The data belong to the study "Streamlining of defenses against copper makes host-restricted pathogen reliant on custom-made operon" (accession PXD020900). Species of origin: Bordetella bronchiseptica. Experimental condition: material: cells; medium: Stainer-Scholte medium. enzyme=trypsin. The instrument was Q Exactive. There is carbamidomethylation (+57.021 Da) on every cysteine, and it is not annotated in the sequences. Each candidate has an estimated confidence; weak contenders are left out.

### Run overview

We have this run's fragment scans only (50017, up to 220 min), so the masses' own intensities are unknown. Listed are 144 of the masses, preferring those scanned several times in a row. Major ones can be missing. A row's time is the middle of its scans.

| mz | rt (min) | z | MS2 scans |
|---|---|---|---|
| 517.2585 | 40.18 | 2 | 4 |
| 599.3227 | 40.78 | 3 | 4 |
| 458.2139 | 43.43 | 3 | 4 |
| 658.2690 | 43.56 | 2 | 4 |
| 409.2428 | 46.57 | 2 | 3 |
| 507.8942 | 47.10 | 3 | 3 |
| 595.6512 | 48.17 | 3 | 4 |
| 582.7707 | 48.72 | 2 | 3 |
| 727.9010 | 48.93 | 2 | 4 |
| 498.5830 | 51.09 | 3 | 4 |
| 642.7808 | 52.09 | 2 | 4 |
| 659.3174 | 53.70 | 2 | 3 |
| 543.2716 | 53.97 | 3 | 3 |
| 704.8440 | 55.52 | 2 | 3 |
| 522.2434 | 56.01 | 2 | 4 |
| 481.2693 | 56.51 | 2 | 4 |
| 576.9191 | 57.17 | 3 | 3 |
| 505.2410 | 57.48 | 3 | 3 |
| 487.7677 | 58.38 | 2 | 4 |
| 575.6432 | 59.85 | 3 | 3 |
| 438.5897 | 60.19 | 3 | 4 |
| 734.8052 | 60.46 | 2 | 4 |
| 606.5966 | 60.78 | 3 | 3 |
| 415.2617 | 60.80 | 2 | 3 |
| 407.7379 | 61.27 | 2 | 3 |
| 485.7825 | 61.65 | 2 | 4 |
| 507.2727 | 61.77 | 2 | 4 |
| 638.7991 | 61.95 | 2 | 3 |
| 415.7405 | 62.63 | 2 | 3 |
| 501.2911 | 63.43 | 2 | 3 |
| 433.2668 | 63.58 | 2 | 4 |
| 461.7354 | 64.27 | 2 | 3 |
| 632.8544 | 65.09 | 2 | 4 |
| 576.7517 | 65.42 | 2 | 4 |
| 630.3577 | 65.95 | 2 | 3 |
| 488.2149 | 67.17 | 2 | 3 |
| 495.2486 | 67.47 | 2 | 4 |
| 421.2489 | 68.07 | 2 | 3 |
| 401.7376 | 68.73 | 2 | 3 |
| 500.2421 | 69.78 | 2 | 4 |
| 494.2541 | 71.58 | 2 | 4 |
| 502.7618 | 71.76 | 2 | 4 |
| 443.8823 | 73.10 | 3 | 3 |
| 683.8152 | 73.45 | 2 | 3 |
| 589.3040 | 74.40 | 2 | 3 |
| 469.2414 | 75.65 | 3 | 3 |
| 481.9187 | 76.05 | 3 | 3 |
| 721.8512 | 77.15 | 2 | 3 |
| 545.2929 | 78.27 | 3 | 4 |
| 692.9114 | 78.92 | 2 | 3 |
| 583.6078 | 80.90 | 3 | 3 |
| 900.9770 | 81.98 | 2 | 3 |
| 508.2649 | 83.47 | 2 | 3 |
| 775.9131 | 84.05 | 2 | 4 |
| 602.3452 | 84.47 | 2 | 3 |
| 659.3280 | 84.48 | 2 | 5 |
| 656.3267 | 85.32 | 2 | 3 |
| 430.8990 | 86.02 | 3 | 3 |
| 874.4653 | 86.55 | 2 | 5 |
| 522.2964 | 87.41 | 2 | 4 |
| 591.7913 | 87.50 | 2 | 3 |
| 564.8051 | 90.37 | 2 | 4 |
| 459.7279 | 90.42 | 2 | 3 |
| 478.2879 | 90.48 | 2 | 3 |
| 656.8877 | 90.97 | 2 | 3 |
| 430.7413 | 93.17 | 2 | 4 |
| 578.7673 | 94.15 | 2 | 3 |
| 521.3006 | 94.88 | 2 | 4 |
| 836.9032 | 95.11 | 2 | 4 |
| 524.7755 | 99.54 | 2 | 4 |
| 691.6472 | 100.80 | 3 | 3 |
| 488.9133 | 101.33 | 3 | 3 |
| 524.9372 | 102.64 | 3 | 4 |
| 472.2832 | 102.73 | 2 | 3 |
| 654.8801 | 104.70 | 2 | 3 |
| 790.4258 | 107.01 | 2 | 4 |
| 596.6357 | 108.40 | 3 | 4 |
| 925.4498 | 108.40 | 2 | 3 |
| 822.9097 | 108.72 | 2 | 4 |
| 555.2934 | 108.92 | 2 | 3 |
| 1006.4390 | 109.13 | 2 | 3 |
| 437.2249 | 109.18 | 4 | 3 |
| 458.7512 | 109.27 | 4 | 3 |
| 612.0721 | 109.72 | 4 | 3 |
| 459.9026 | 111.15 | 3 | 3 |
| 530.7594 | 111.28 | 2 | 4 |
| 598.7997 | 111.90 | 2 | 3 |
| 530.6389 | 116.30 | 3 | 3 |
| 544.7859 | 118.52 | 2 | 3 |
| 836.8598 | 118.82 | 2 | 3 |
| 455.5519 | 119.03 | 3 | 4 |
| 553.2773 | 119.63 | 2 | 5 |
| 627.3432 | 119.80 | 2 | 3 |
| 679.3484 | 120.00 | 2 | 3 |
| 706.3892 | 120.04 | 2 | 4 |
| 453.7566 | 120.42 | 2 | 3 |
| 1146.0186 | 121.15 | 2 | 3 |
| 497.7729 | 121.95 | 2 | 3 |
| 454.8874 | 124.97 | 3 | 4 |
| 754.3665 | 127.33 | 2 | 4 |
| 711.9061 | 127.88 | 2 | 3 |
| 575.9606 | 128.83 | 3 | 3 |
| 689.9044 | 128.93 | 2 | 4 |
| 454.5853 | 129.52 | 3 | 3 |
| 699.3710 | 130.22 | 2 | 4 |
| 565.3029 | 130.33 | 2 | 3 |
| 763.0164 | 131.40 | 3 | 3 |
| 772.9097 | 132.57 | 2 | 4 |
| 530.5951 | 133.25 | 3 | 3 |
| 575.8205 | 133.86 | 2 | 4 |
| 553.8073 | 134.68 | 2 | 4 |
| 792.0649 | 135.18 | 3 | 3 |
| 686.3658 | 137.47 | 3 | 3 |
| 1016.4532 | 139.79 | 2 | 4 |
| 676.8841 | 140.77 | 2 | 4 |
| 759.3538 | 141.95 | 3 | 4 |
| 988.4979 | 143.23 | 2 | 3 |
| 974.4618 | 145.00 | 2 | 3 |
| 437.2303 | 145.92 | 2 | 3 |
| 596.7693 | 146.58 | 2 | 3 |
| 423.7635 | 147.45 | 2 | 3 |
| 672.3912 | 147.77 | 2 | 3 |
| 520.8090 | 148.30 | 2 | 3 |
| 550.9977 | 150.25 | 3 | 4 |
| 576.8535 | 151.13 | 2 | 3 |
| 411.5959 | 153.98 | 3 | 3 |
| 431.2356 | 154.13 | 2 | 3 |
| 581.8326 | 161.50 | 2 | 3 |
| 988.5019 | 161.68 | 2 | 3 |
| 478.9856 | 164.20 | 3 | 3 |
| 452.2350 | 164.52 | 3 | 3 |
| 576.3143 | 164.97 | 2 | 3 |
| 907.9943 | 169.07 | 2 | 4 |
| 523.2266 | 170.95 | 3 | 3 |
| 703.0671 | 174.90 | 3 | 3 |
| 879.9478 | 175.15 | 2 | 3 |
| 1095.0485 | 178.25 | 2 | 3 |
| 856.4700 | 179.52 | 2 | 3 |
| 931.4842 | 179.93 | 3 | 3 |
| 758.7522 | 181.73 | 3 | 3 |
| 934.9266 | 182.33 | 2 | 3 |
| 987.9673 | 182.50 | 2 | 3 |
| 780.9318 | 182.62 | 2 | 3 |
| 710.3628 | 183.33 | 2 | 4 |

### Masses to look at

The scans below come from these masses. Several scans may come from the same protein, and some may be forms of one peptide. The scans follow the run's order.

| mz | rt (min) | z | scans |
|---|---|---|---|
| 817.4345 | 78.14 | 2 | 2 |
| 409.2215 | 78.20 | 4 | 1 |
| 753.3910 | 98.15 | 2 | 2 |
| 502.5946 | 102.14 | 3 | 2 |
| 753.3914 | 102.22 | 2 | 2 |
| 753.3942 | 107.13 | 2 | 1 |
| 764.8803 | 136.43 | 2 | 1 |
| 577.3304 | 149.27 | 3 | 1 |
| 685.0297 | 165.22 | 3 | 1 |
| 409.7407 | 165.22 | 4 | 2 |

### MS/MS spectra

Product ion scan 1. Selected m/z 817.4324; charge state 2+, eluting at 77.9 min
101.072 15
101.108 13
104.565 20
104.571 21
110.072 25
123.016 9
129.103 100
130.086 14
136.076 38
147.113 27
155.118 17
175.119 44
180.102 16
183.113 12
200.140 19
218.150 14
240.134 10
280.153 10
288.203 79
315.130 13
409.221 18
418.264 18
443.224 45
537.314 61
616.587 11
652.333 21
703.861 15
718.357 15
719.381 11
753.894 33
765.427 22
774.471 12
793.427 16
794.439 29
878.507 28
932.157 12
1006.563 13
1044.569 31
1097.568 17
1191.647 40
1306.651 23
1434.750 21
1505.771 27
Shortlist: {"KAGADGQQLLDAYRK": "almost certain"}
Source protein: ABC transporter, substrate-binding protein, family 7 (L490_2798, A0ABR4RKG5)
Assignments:
  129.103 y1-H2O
  537.314 y4
  443.224 b5
  1191.647 y10
  136.076 immonium Y
  878.507 y7
  1505.771 y14
  147.113 y1
  1306.651 y11
  765.427 y6
  652.333 y5
  1434.750 y13
  200.140 b2
  1097.568 b11
  101.072 immonium Q
  130.086 y1-NH3
  1006.563 y8
  315.130 int. AGAD
  101.108 a1
  183.113 b2-NH3
  240.134 b3-NH3

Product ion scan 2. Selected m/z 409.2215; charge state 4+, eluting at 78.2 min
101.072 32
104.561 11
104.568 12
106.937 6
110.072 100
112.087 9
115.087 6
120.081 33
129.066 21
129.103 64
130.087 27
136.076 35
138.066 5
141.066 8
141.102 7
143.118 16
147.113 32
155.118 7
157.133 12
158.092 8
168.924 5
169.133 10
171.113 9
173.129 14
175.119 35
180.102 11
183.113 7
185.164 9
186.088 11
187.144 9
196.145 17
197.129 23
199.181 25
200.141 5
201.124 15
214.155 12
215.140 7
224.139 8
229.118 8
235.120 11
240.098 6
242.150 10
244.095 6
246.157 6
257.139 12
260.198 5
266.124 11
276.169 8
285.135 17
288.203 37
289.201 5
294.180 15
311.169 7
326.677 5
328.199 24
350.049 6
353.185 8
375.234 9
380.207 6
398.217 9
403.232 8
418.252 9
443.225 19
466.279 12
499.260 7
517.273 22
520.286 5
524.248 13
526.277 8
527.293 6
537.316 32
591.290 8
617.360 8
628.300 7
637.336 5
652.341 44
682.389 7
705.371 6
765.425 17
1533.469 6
The same neutral mass as scan 1, at another charge and at about the same time. The peaks in common include scan 1's b2, b5, y1, y4, y5 and y6.
Shortlist: {"KAGADGQQLLDAYRK": "almost certain"}
Source protein: ABC transporter, substrate-binding protein, family 7 (L490_2798, A0ABR4RKG5)
Assignments:
  129.103 y1-H2O
  652.341 y5
  136.076 immonium Y
  537.316 y4
  101.072 immonium Q
  147.113 y1
  130.087 y1-NH3
  328.199 b4
  443.225 b5
  765.425 y6
  466.279 y3
  112.087 immonium R-NH3
  183.113 b2-NH3
  628.300 b7
  311.169 b4-NH3
  244.095 int. GAD
  520.286 y4-NH3
  326.677 y5²⁺
  200.141 b2

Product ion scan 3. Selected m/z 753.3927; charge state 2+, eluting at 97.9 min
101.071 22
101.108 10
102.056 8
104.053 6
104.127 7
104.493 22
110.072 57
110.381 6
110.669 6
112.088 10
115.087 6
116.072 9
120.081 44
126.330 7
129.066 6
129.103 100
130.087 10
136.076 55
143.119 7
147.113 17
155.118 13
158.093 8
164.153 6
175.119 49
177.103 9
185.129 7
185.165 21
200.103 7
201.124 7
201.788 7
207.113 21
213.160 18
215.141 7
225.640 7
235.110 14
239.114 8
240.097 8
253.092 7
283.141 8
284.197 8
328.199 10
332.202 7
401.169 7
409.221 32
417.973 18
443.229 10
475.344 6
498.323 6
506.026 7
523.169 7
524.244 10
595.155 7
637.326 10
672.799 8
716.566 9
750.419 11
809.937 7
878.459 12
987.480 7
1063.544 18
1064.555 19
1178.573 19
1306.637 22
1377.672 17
Relative to scan 1, this peptide measures about 128.08 Da lighter. Recurring here: scan 1's b5. Shifted by that mass: scan 1's y5 to 524.244 (y4 here), y7 to 750.419 (y6 here), y10 to 1063.544 (y9 here), y11 to 1178.573 (y10 here), y14 to 1377.672 (y13 here).
Shortlist: {"KAGADGQQLLDAYR": "almost certain"}
Source protein: ABC transporter, substrate-binding protein, family 7 (L490_2798, A0ABR4RKG5)
Assignments:
  136.076 immonium Y
  175.119 y1
  409.221 y3
  1306.637 y12
  101.071 immonium Q
  1064.555 y9+i
  1178.573 y10
  1063.544 y9
  1377.672 y13
  878.459 y7
  750.419 y6
  637.326 y5
  524.244 y4
  101.108 a1
  328.199 b4
  443.229 b5
  112.088 immonium R-NH3
  158.093 y1-NH3
  200.103 int. AGA

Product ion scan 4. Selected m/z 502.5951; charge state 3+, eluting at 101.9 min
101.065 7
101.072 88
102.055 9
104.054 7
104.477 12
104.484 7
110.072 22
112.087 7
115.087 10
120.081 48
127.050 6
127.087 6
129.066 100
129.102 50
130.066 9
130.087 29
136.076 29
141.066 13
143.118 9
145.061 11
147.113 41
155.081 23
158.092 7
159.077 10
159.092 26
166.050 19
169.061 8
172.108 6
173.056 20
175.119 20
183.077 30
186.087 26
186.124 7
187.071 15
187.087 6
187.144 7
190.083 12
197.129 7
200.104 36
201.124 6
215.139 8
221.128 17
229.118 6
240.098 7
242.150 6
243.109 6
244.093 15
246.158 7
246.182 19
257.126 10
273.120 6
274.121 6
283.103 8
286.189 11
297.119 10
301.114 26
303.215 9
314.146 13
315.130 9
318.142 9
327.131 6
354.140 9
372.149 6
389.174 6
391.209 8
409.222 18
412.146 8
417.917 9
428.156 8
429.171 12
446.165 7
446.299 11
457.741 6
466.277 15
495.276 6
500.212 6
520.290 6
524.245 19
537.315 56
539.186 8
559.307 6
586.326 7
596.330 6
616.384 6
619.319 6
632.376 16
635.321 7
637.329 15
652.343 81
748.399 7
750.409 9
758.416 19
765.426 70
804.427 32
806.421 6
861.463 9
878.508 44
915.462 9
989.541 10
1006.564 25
Against scan 1, the neutral mass is about 128.09 Da lighter. The peaks in common include that scan's y1, y4, y5, y6, y7 and y8. Moved by the same mass: scan 1's b5 to 315.130 (b4 here).
Shortlist: {"AGADGQQLLDAYRK": "almost certain"}
Source protein: ABC transporter, substrate-binding protein, family 7 (L490_2798, A0ABR4RKG5)
Assignments:
  129.066 b2
  101.072 a2
  652.343 y5
  765.426 y6
  537.315 y4
  129.102 y1-H2O
  878.508 y7
  147.113 y1
  200.104 b3
  136.076 immonium Y
  130.087 y1-NH3
  186.087 int. GQ
  301.114 int. DGQ
  1006.564 y8
  173.056 int. DG
  466.277 y3
  187.071 int. AD
  244.093 int. GAD
  314.146 int. GQQ
  429.171 int. DGQQ
  145.061 int. DG-CO
  286.189 y2-NH3
  159.077 int. AD-CO
  297.119 b4-H2O
  989.541 y8-NH3
  257.126 int. QQ
  303.215 y2
  315.130 b4
  354.140 b5-H2O
  391.209 int. AYR
  158.092 int. GQ-CO
  635.321 y5-NH3
  112.087 immonium R-NH3
  748.399 y6-NH3
  242.150 int. QL
  500.212 b6
  201.124 int. LD-CO
  559.307 y9-NH3²⁺
  172.108 a3
  596.330 y10²⁺
  495.276 y8-NH3²⁺
  520.290 y4-NH3
  372.149 b5
  229.118 int. LD

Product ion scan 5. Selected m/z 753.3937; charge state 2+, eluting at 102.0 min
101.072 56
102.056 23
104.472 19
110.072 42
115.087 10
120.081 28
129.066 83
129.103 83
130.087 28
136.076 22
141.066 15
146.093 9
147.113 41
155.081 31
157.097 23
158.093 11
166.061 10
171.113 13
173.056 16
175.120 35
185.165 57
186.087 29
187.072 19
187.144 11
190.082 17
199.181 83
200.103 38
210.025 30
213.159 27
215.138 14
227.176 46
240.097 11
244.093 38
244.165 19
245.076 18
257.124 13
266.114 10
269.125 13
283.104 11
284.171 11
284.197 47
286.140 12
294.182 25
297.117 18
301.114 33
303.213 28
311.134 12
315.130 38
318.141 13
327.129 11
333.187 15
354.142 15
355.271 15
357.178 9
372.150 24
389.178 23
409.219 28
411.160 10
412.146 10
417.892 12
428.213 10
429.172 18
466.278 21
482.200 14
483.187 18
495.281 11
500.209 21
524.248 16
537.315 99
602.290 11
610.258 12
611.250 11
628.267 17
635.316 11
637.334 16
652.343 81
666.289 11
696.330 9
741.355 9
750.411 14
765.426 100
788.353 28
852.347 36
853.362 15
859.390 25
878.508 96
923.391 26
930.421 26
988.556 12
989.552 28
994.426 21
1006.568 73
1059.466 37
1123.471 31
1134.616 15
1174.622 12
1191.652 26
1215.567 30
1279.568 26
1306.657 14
The same neutral mass as scan 4, at another charge and at about the same time. Shared peaks include scan 4's y1, y2, y3, y4, y5, y6, y7 and y8.
Shortlist: {"AGADGQQLLDAYRK": "highly likely"}
Source protein: ABC transporter, substrate-binding protein, family 7 (L490_2798, A0ABR4RKG5)
Assignments:
  765.426 y6
  537.315 y4
  878.508 y7
  129.066 b2
  129.103 y1-H2O
  652.343 y5
  1006.568 y8
  101.072 a2
  147.113 y1
  200.103 b3
  315.130 b4
  244.093 int. GAD
  301.114 int. DGQ
  186.087 int. GQ
  130.087 y1-NH3
  303.213 y2
  1191.652 y10
  372.150 b5
  136.076 immonium Y
  500.209 b6
  466.278 y3
  187.072 int. AD
  483.187 b6-NH3
  297.117 b4-H2O
  429.172 int. DGQQ
  628.267 b7
  173.056 int. DG
  1134.616 y9
  354.142 b5-H2O
  482.200 b6-H2O
  257.124 int. QQ
  988.556 y8-H2O
  1174.622 y10-NH3
  610.258 b7-H2O
  158.093 int. GQ-CO
  635.316 y5-NH3
  741.355 b8
Another precursor seems to contribute: LIGVEAAGEGM[Oxidation]ETGR, charge 2, m/z 753.36; its peaks: y1 175.120, b2 227.176, b3 284.197, y3 333.187, y6 666.289, y8 852.347, y9 923.391, y10 994.426, y11 1123.471

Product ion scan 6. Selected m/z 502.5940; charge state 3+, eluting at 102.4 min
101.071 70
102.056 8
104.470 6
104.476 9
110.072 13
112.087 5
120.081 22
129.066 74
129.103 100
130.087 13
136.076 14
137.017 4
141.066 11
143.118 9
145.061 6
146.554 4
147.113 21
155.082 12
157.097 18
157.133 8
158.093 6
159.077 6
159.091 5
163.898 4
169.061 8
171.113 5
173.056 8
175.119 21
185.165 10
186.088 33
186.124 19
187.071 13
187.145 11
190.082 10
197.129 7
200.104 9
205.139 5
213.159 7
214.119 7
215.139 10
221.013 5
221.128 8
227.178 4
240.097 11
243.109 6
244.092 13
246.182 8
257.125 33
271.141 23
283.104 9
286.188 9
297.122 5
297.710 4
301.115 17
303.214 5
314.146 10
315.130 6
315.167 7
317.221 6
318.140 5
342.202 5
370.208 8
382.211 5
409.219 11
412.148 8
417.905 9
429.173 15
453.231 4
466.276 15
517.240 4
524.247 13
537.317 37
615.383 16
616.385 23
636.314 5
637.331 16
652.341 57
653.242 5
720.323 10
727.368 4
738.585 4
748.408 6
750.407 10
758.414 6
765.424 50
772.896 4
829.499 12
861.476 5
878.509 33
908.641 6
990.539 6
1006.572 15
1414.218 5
Same precursor as scan 4. Shared peaks include scan 4's y1, y2, y3, y4, y5, y6, y7 and y8.
Shortlist: {"AGADGQQLLDAYRK": "almost certain"}
Source protein: ABC transporter, substrate-binding protein, family 7 (L490_2798, A0ABR4RKG5)
Assignments:
  129.103 y1-H2O
  129.066 b2
  101.071 a2
  652.341 y5
  765.424 y6
  537.317 y4
  878.509 y7
  147.113 y1
  301.115 int. DGQ
  466.276 y3
  1006.572 y8
  429.173 int. DGQQ
  136.076 immonium Y
  244.092 int. GAD
  130.087 y1-NH3
  314.146 int. GQQ
  200.104 b3
  286.188 y2-NH3
  370.208 int. QQL
  315.130 b4
  297.122 b4-H2O
  112.087 immonium R-NH3
  303.214 y2
  861.476 y7-NH3
  342.202 int. LLD

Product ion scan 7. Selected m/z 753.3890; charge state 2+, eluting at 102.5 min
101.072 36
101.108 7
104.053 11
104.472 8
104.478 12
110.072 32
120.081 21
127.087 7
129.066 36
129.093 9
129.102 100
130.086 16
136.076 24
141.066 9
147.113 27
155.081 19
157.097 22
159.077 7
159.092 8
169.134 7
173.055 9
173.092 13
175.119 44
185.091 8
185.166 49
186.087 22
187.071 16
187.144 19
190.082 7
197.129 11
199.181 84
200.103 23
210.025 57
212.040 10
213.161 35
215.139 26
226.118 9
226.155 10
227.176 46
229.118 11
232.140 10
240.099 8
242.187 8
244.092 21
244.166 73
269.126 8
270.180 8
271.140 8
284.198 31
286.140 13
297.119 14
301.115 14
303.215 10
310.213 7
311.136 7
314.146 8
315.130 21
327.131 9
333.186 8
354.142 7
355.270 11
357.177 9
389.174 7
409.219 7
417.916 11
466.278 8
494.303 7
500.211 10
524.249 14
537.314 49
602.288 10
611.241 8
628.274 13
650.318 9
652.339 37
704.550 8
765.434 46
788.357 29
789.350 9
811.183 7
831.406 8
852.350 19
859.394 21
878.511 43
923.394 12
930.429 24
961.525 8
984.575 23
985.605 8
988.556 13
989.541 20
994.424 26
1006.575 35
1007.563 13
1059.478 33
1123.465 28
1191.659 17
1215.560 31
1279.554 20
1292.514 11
The same neutral mass as scan 4, in a different charge state. The peaks in common include that scan's y1, y2, y3, y4, y5, y6, y7 and y8.
Shortlist: {"AGADGQQLLDAYRK": "almost certain"}
Source protein: ABC transporter, substrate-binding protein, family 7 (L490_2798, A0ABR4RKG5)
Assignments:
  129.102 y1-H2O
  537.314 y4
  765.434 y6
  878.511 y7
  652.339 y5
  101.072 a2
  129.066 b2
  1006.575 y8
  147.113 y1
  136.076 immonium Y
  200.103 b3
  315.130 b4
  244.092 int. GAD
  989.541 y8-NH3
  1191.659 y10
  130.086 y1-NH3
  301.115 int. DGQ
  297.119 b4-H2O
  628.274 b7
  988.556 y8-H2O
  303.215 y2
  500.211 b6
  611.241 b7-NH3
  314.146 int. GQQ
  466.278 y3
  101.108 immonium K
  354.142 b5-H2O
Another precursor seems to contribute: LIGVEAAGEGM[Oxidation]ETGR, charge 2, m/z 753.36; its peaks: y1 175.119, b2 227.176, y2 232.140, b3 284.198, y3 333.186, y8 852.350, y9 923.394, y10 994.424, y11 1123.465, y13 1279.554

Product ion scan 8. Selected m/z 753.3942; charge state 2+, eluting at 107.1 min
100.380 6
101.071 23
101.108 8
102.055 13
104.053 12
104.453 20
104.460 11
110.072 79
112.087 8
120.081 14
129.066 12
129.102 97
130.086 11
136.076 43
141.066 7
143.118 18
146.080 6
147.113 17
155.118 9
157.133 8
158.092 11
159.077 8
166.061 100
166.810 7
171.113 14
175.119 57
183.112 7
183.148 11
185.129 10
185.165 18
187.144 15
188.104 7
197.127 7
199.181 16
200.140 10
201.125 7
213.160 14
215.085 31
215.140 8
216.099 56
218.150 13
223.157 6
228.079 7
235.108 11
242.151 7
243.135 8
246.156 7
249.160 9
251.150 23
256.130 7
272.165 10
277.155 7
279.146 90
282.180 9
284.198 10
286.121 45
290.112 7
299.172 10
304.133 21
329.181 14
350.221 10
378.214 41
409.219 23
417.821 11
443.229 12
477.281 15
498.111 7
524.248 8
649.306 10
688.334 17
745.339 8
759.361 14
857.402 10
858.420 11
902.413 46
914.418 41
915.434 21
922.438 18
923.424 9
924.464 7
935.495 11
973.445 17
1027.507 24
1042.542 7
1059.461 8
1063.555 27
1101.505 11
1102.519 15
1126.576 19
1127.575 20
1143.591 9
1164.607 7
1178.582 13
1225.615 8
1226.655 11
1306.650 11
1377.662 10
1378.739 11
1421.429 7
The same precursor as scan 3, but 9 min later. The peaks in common include scan 3's b5, y1, y3, y4, y9, y10, y12 and y13.
Shortlist: {"KAGADGQQLLDAYR": "highly likely"}
Source protein: ABC transporter, substrate-binding protein, family 7 (L490_2798, A0ABR4RKG5)
Assignments:
  175.119 y1
  136.076 immonium Y
  1063.555 y9
  101.071 immonium Q
  409.219 y3
  1178.582 y10
  443.229 b5
  1306.650 y12
  158.092 y1-NH3
  200.140 b2
  1377.662 y13
  112.087 immonium R-NH3
  524.248 y4
  101.108 a1
  183.112 b2-NH3

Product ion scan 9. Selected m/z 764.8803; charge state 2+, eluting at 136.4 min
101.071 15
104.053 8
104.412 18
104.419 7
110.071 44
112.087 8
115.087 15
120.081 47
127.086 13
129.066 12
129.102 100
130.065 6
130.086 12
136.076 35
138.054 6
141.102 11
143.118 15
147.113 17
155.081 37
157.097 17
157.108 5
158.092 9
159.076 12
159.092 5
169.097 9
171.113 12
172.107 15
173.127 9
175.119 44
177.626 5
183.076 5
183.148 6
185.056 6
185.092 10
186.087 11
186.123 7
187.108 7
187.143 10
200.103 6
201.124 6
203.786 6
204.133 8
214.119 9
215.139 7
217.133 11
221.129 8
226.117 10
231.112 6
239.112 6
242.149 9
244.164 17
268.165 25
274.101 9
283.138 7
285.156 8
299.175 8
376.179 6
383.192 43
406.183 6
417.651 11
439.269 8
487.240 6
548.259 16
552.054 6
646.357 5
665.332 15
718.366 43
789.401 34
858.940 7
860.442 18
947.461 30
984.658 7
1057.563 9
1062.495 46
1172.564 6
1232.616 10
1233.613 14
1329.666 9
Shortlist: {"AGAPGLDSAAGLAAACR": "almost certain"}
Source protein: N-(5'-phosphoribosyl)anthranilate isomerase (trpF, Q7WKG8)
Assignments:
  1062.495 y11
  175.119 y1
  718.366 y7
  383.192 int. PGLD
  789.401 y8
  947.461 y10
  268.165 int. PGL
  860.442 y9
  548.259 y5
  665.332 y14²⁺
  172.107 a3
  101.071 a2
  1233.613 y13+i
  129.066 b2
  226.117 int. GAP
  1232.616 y13
  158.092 y1-NH3
  214.119 int. AAA
  274.101 int. DSA
  1329.666 y14
  242.149 int. AGL
  112.087 immonium R-NH3
  283.138 int. GAPG
  200.103 b3
  406.183 y3
  157.108 y1-H2O

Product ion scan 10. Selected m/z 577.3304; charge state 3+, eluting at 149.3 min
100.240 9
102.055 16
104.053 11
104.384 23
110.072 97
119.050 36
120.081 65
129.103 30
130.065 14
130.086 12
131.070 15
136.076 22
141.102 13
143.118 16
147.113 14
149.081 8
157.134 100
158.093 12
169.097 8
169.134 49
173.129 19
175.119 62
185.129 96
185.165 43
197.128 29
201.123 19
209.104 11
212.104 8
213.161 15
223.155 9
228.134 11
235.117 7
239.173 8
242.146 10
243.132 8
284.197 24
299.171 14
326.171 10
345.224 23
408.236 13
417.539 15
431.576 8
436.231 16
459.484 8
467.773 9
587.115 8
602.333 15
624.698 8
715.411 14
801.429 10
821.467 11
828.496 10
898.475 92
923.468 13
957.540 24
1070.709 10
Shortlist: {"AIVLAGGLHPGNVADAVR": "more likely than not"}
Source protein: N-(5'-phosphoribosyl)anthranilate isomerase (trpF, Q7WKG8), if the peptide is right
Assignments:
  157.134 a2
  110.072 immonium H
  185.129 b2
  898.475 y9
  175.119 y1
  185.165 int. IV-CO
  284.197 b3
  345.224 y3
  213.161 int. IV
  299.171 int. LAGG
  158.093 y1-NH3
  228.134 int. GGL
  801.429 y8
  235.117 int. HP

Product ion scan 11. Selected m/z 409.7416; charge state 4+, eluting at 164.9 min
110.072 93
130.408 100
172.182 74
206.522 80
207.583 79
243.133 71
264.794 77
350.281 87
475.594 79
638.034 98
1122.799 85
Shortlist: no peptide assigned

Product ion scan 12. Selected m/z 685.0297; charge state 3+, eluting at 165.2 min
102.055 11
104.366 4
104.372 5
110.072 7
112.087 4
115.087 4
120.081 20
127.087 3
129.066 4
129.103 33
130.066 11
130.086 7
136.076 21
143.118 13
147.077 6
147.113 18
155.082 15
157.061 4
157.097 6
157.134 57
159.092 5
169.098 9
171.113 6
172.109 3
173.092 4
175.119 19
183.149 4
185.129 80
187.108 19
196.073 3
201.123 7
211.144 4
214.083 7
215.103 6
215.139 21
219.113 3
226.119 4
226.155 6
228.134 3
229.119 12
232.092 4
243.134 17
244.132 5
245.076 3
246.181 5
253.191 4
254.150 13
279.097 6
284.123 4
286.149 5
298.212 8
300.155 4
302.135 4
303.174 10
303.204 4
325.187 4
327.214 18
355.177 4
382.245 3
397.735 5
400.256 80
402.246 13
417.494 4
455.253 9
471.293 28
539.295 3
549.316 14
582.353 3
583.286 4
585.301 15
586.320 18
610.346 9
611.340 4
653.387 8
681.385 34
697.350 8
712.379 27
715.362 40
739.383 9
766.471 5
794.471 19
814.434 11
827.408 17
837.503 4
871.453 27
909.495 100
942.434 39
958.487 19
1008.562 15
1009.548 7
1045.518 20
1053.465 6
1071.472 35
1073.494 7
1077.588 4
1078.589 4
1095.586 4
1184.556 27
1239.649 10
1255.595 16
Shortlist: {"AVRPWALDVSSGVEDAPGVK": "almost certain"}
Source protein: N-(5'-phosphoribosyl)anthranilate isomerase (trpF, Q7WKG8)
Assignments:
  909.495 b8
  400.256 y4
  715.362 y7
  681.385 b6
  129.103 y1-H2O
  471.293 y5
  871.453 y9
  1045.518 y11
  958.487 y10
  187.108 int. VS
  794.471 b7
  586.320 y6
  147.113 y1
  327.214 b3
  827.408 b16²⁺
  155.082 int. PG
  1008.562 b9
  254.150 int. PGV
  143.118 a2
  229.119 int. LD
  814.434 y8
  102.055 immonium E
  1239.649 b12
  455.253 b8²⁺
  169.098 int. AP
  610.346 b5
  653.387 a6
  697.350 y7-H2O
  130.086 y1-NH3
  214.083 int. SSG-H2O
  201.123 int. LD-CO
  171.113 b2
  157.097 int. GV
  215.103 int. DV
  159.092 immonium W
  397.735 b7²⁺
  766.471 a7
  246.181 y2
  355.177 int. PWA
  303.204 y3
  325.187 int. APGV
  302.135 int. DVS
  112.087 immonium R-NH3
  232.092 int. SSG
  583.286 int. PWALD
  226.119 int. APG
  284.123 int. DAP
  300.155 int. ALD
  1078.589 b10-H2O+i
  1077.588 b10-H2O
  1095.586 b10
  245.076 int. ED
  382.245 y4-H2O
  539.295 b10-H2O²⁺
  582.353 a5
  127.087 int. PG-CO
Another precursor seems to contribute: IALEDDYFVQR, charge 2, m/z 684.84; its peaks: y1 175.119, b2 185.129, b3 298.212, y3 402.246, y4 549.316, y5 712.379, y7 942.434, y8 1071.472, y9 1184.556, y10 1255.595

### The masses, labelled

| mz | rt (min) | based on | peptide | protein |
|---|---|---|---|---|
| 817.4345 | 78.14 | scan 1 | KAGADGQQLLDAYRK | ABC transporter, substrate-binding protein, family 7 (A0ABR4RKG5) |
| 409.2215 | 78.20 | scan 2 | KAGADGQQLLDAYRK | ABC transporter, substrate-binding protein, family 7 (A0ABR4RKG5) |
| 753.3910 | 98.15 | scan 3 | KAGADGQQLLDAYR | ABC transporter, substrate-binding protein, family 7 (A0ABR4RKG5) |
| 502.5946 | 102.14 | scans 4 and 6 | AGADGQQLLDAYRK | ABC transporter, substrate-binding protein, family 7 (A0ABR4RKG5) |
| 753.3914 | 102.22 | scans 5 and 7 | AGADGQQLLDAYRK | ABC transporter, substrate-binding protein, family 7 (A0ABR4RKG5) |
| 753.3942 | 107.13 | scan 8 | KAGADGQQLLDAYR | ABC transporter, substrate-binding protein, family 7 (A0ABR4RKG5) |
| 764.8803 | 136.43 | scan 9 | AGAPGLDSAAGLAAACR | trpF |
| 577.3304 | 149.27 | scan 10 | AIVLAGGLHPGNVADAVR (uncertain) | trpF, if the peptide is right |
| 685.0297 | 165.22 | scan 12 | AVRPWALDVSSGVEDAPGVK | trpF |
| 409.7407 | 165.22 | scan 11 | no label | - |

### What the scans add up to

- Scans 1, 2, 3, 4, 5, 6, 7 and 8: 3 peptides of ABC transporter, substrate-binding protein, family 7 (L490_2798, A0ABR4RKG5). These scans cover residues 307-321 of its 321 residues.
- Scans 9 and 12: 2 peptides of N-(5'-phosphoribosyl)anthranilate isomerase (trpF, Q7WKG8). These scans cover residues 105-121 and 179-198 of its 218 residues. Scan 10 may belong here too.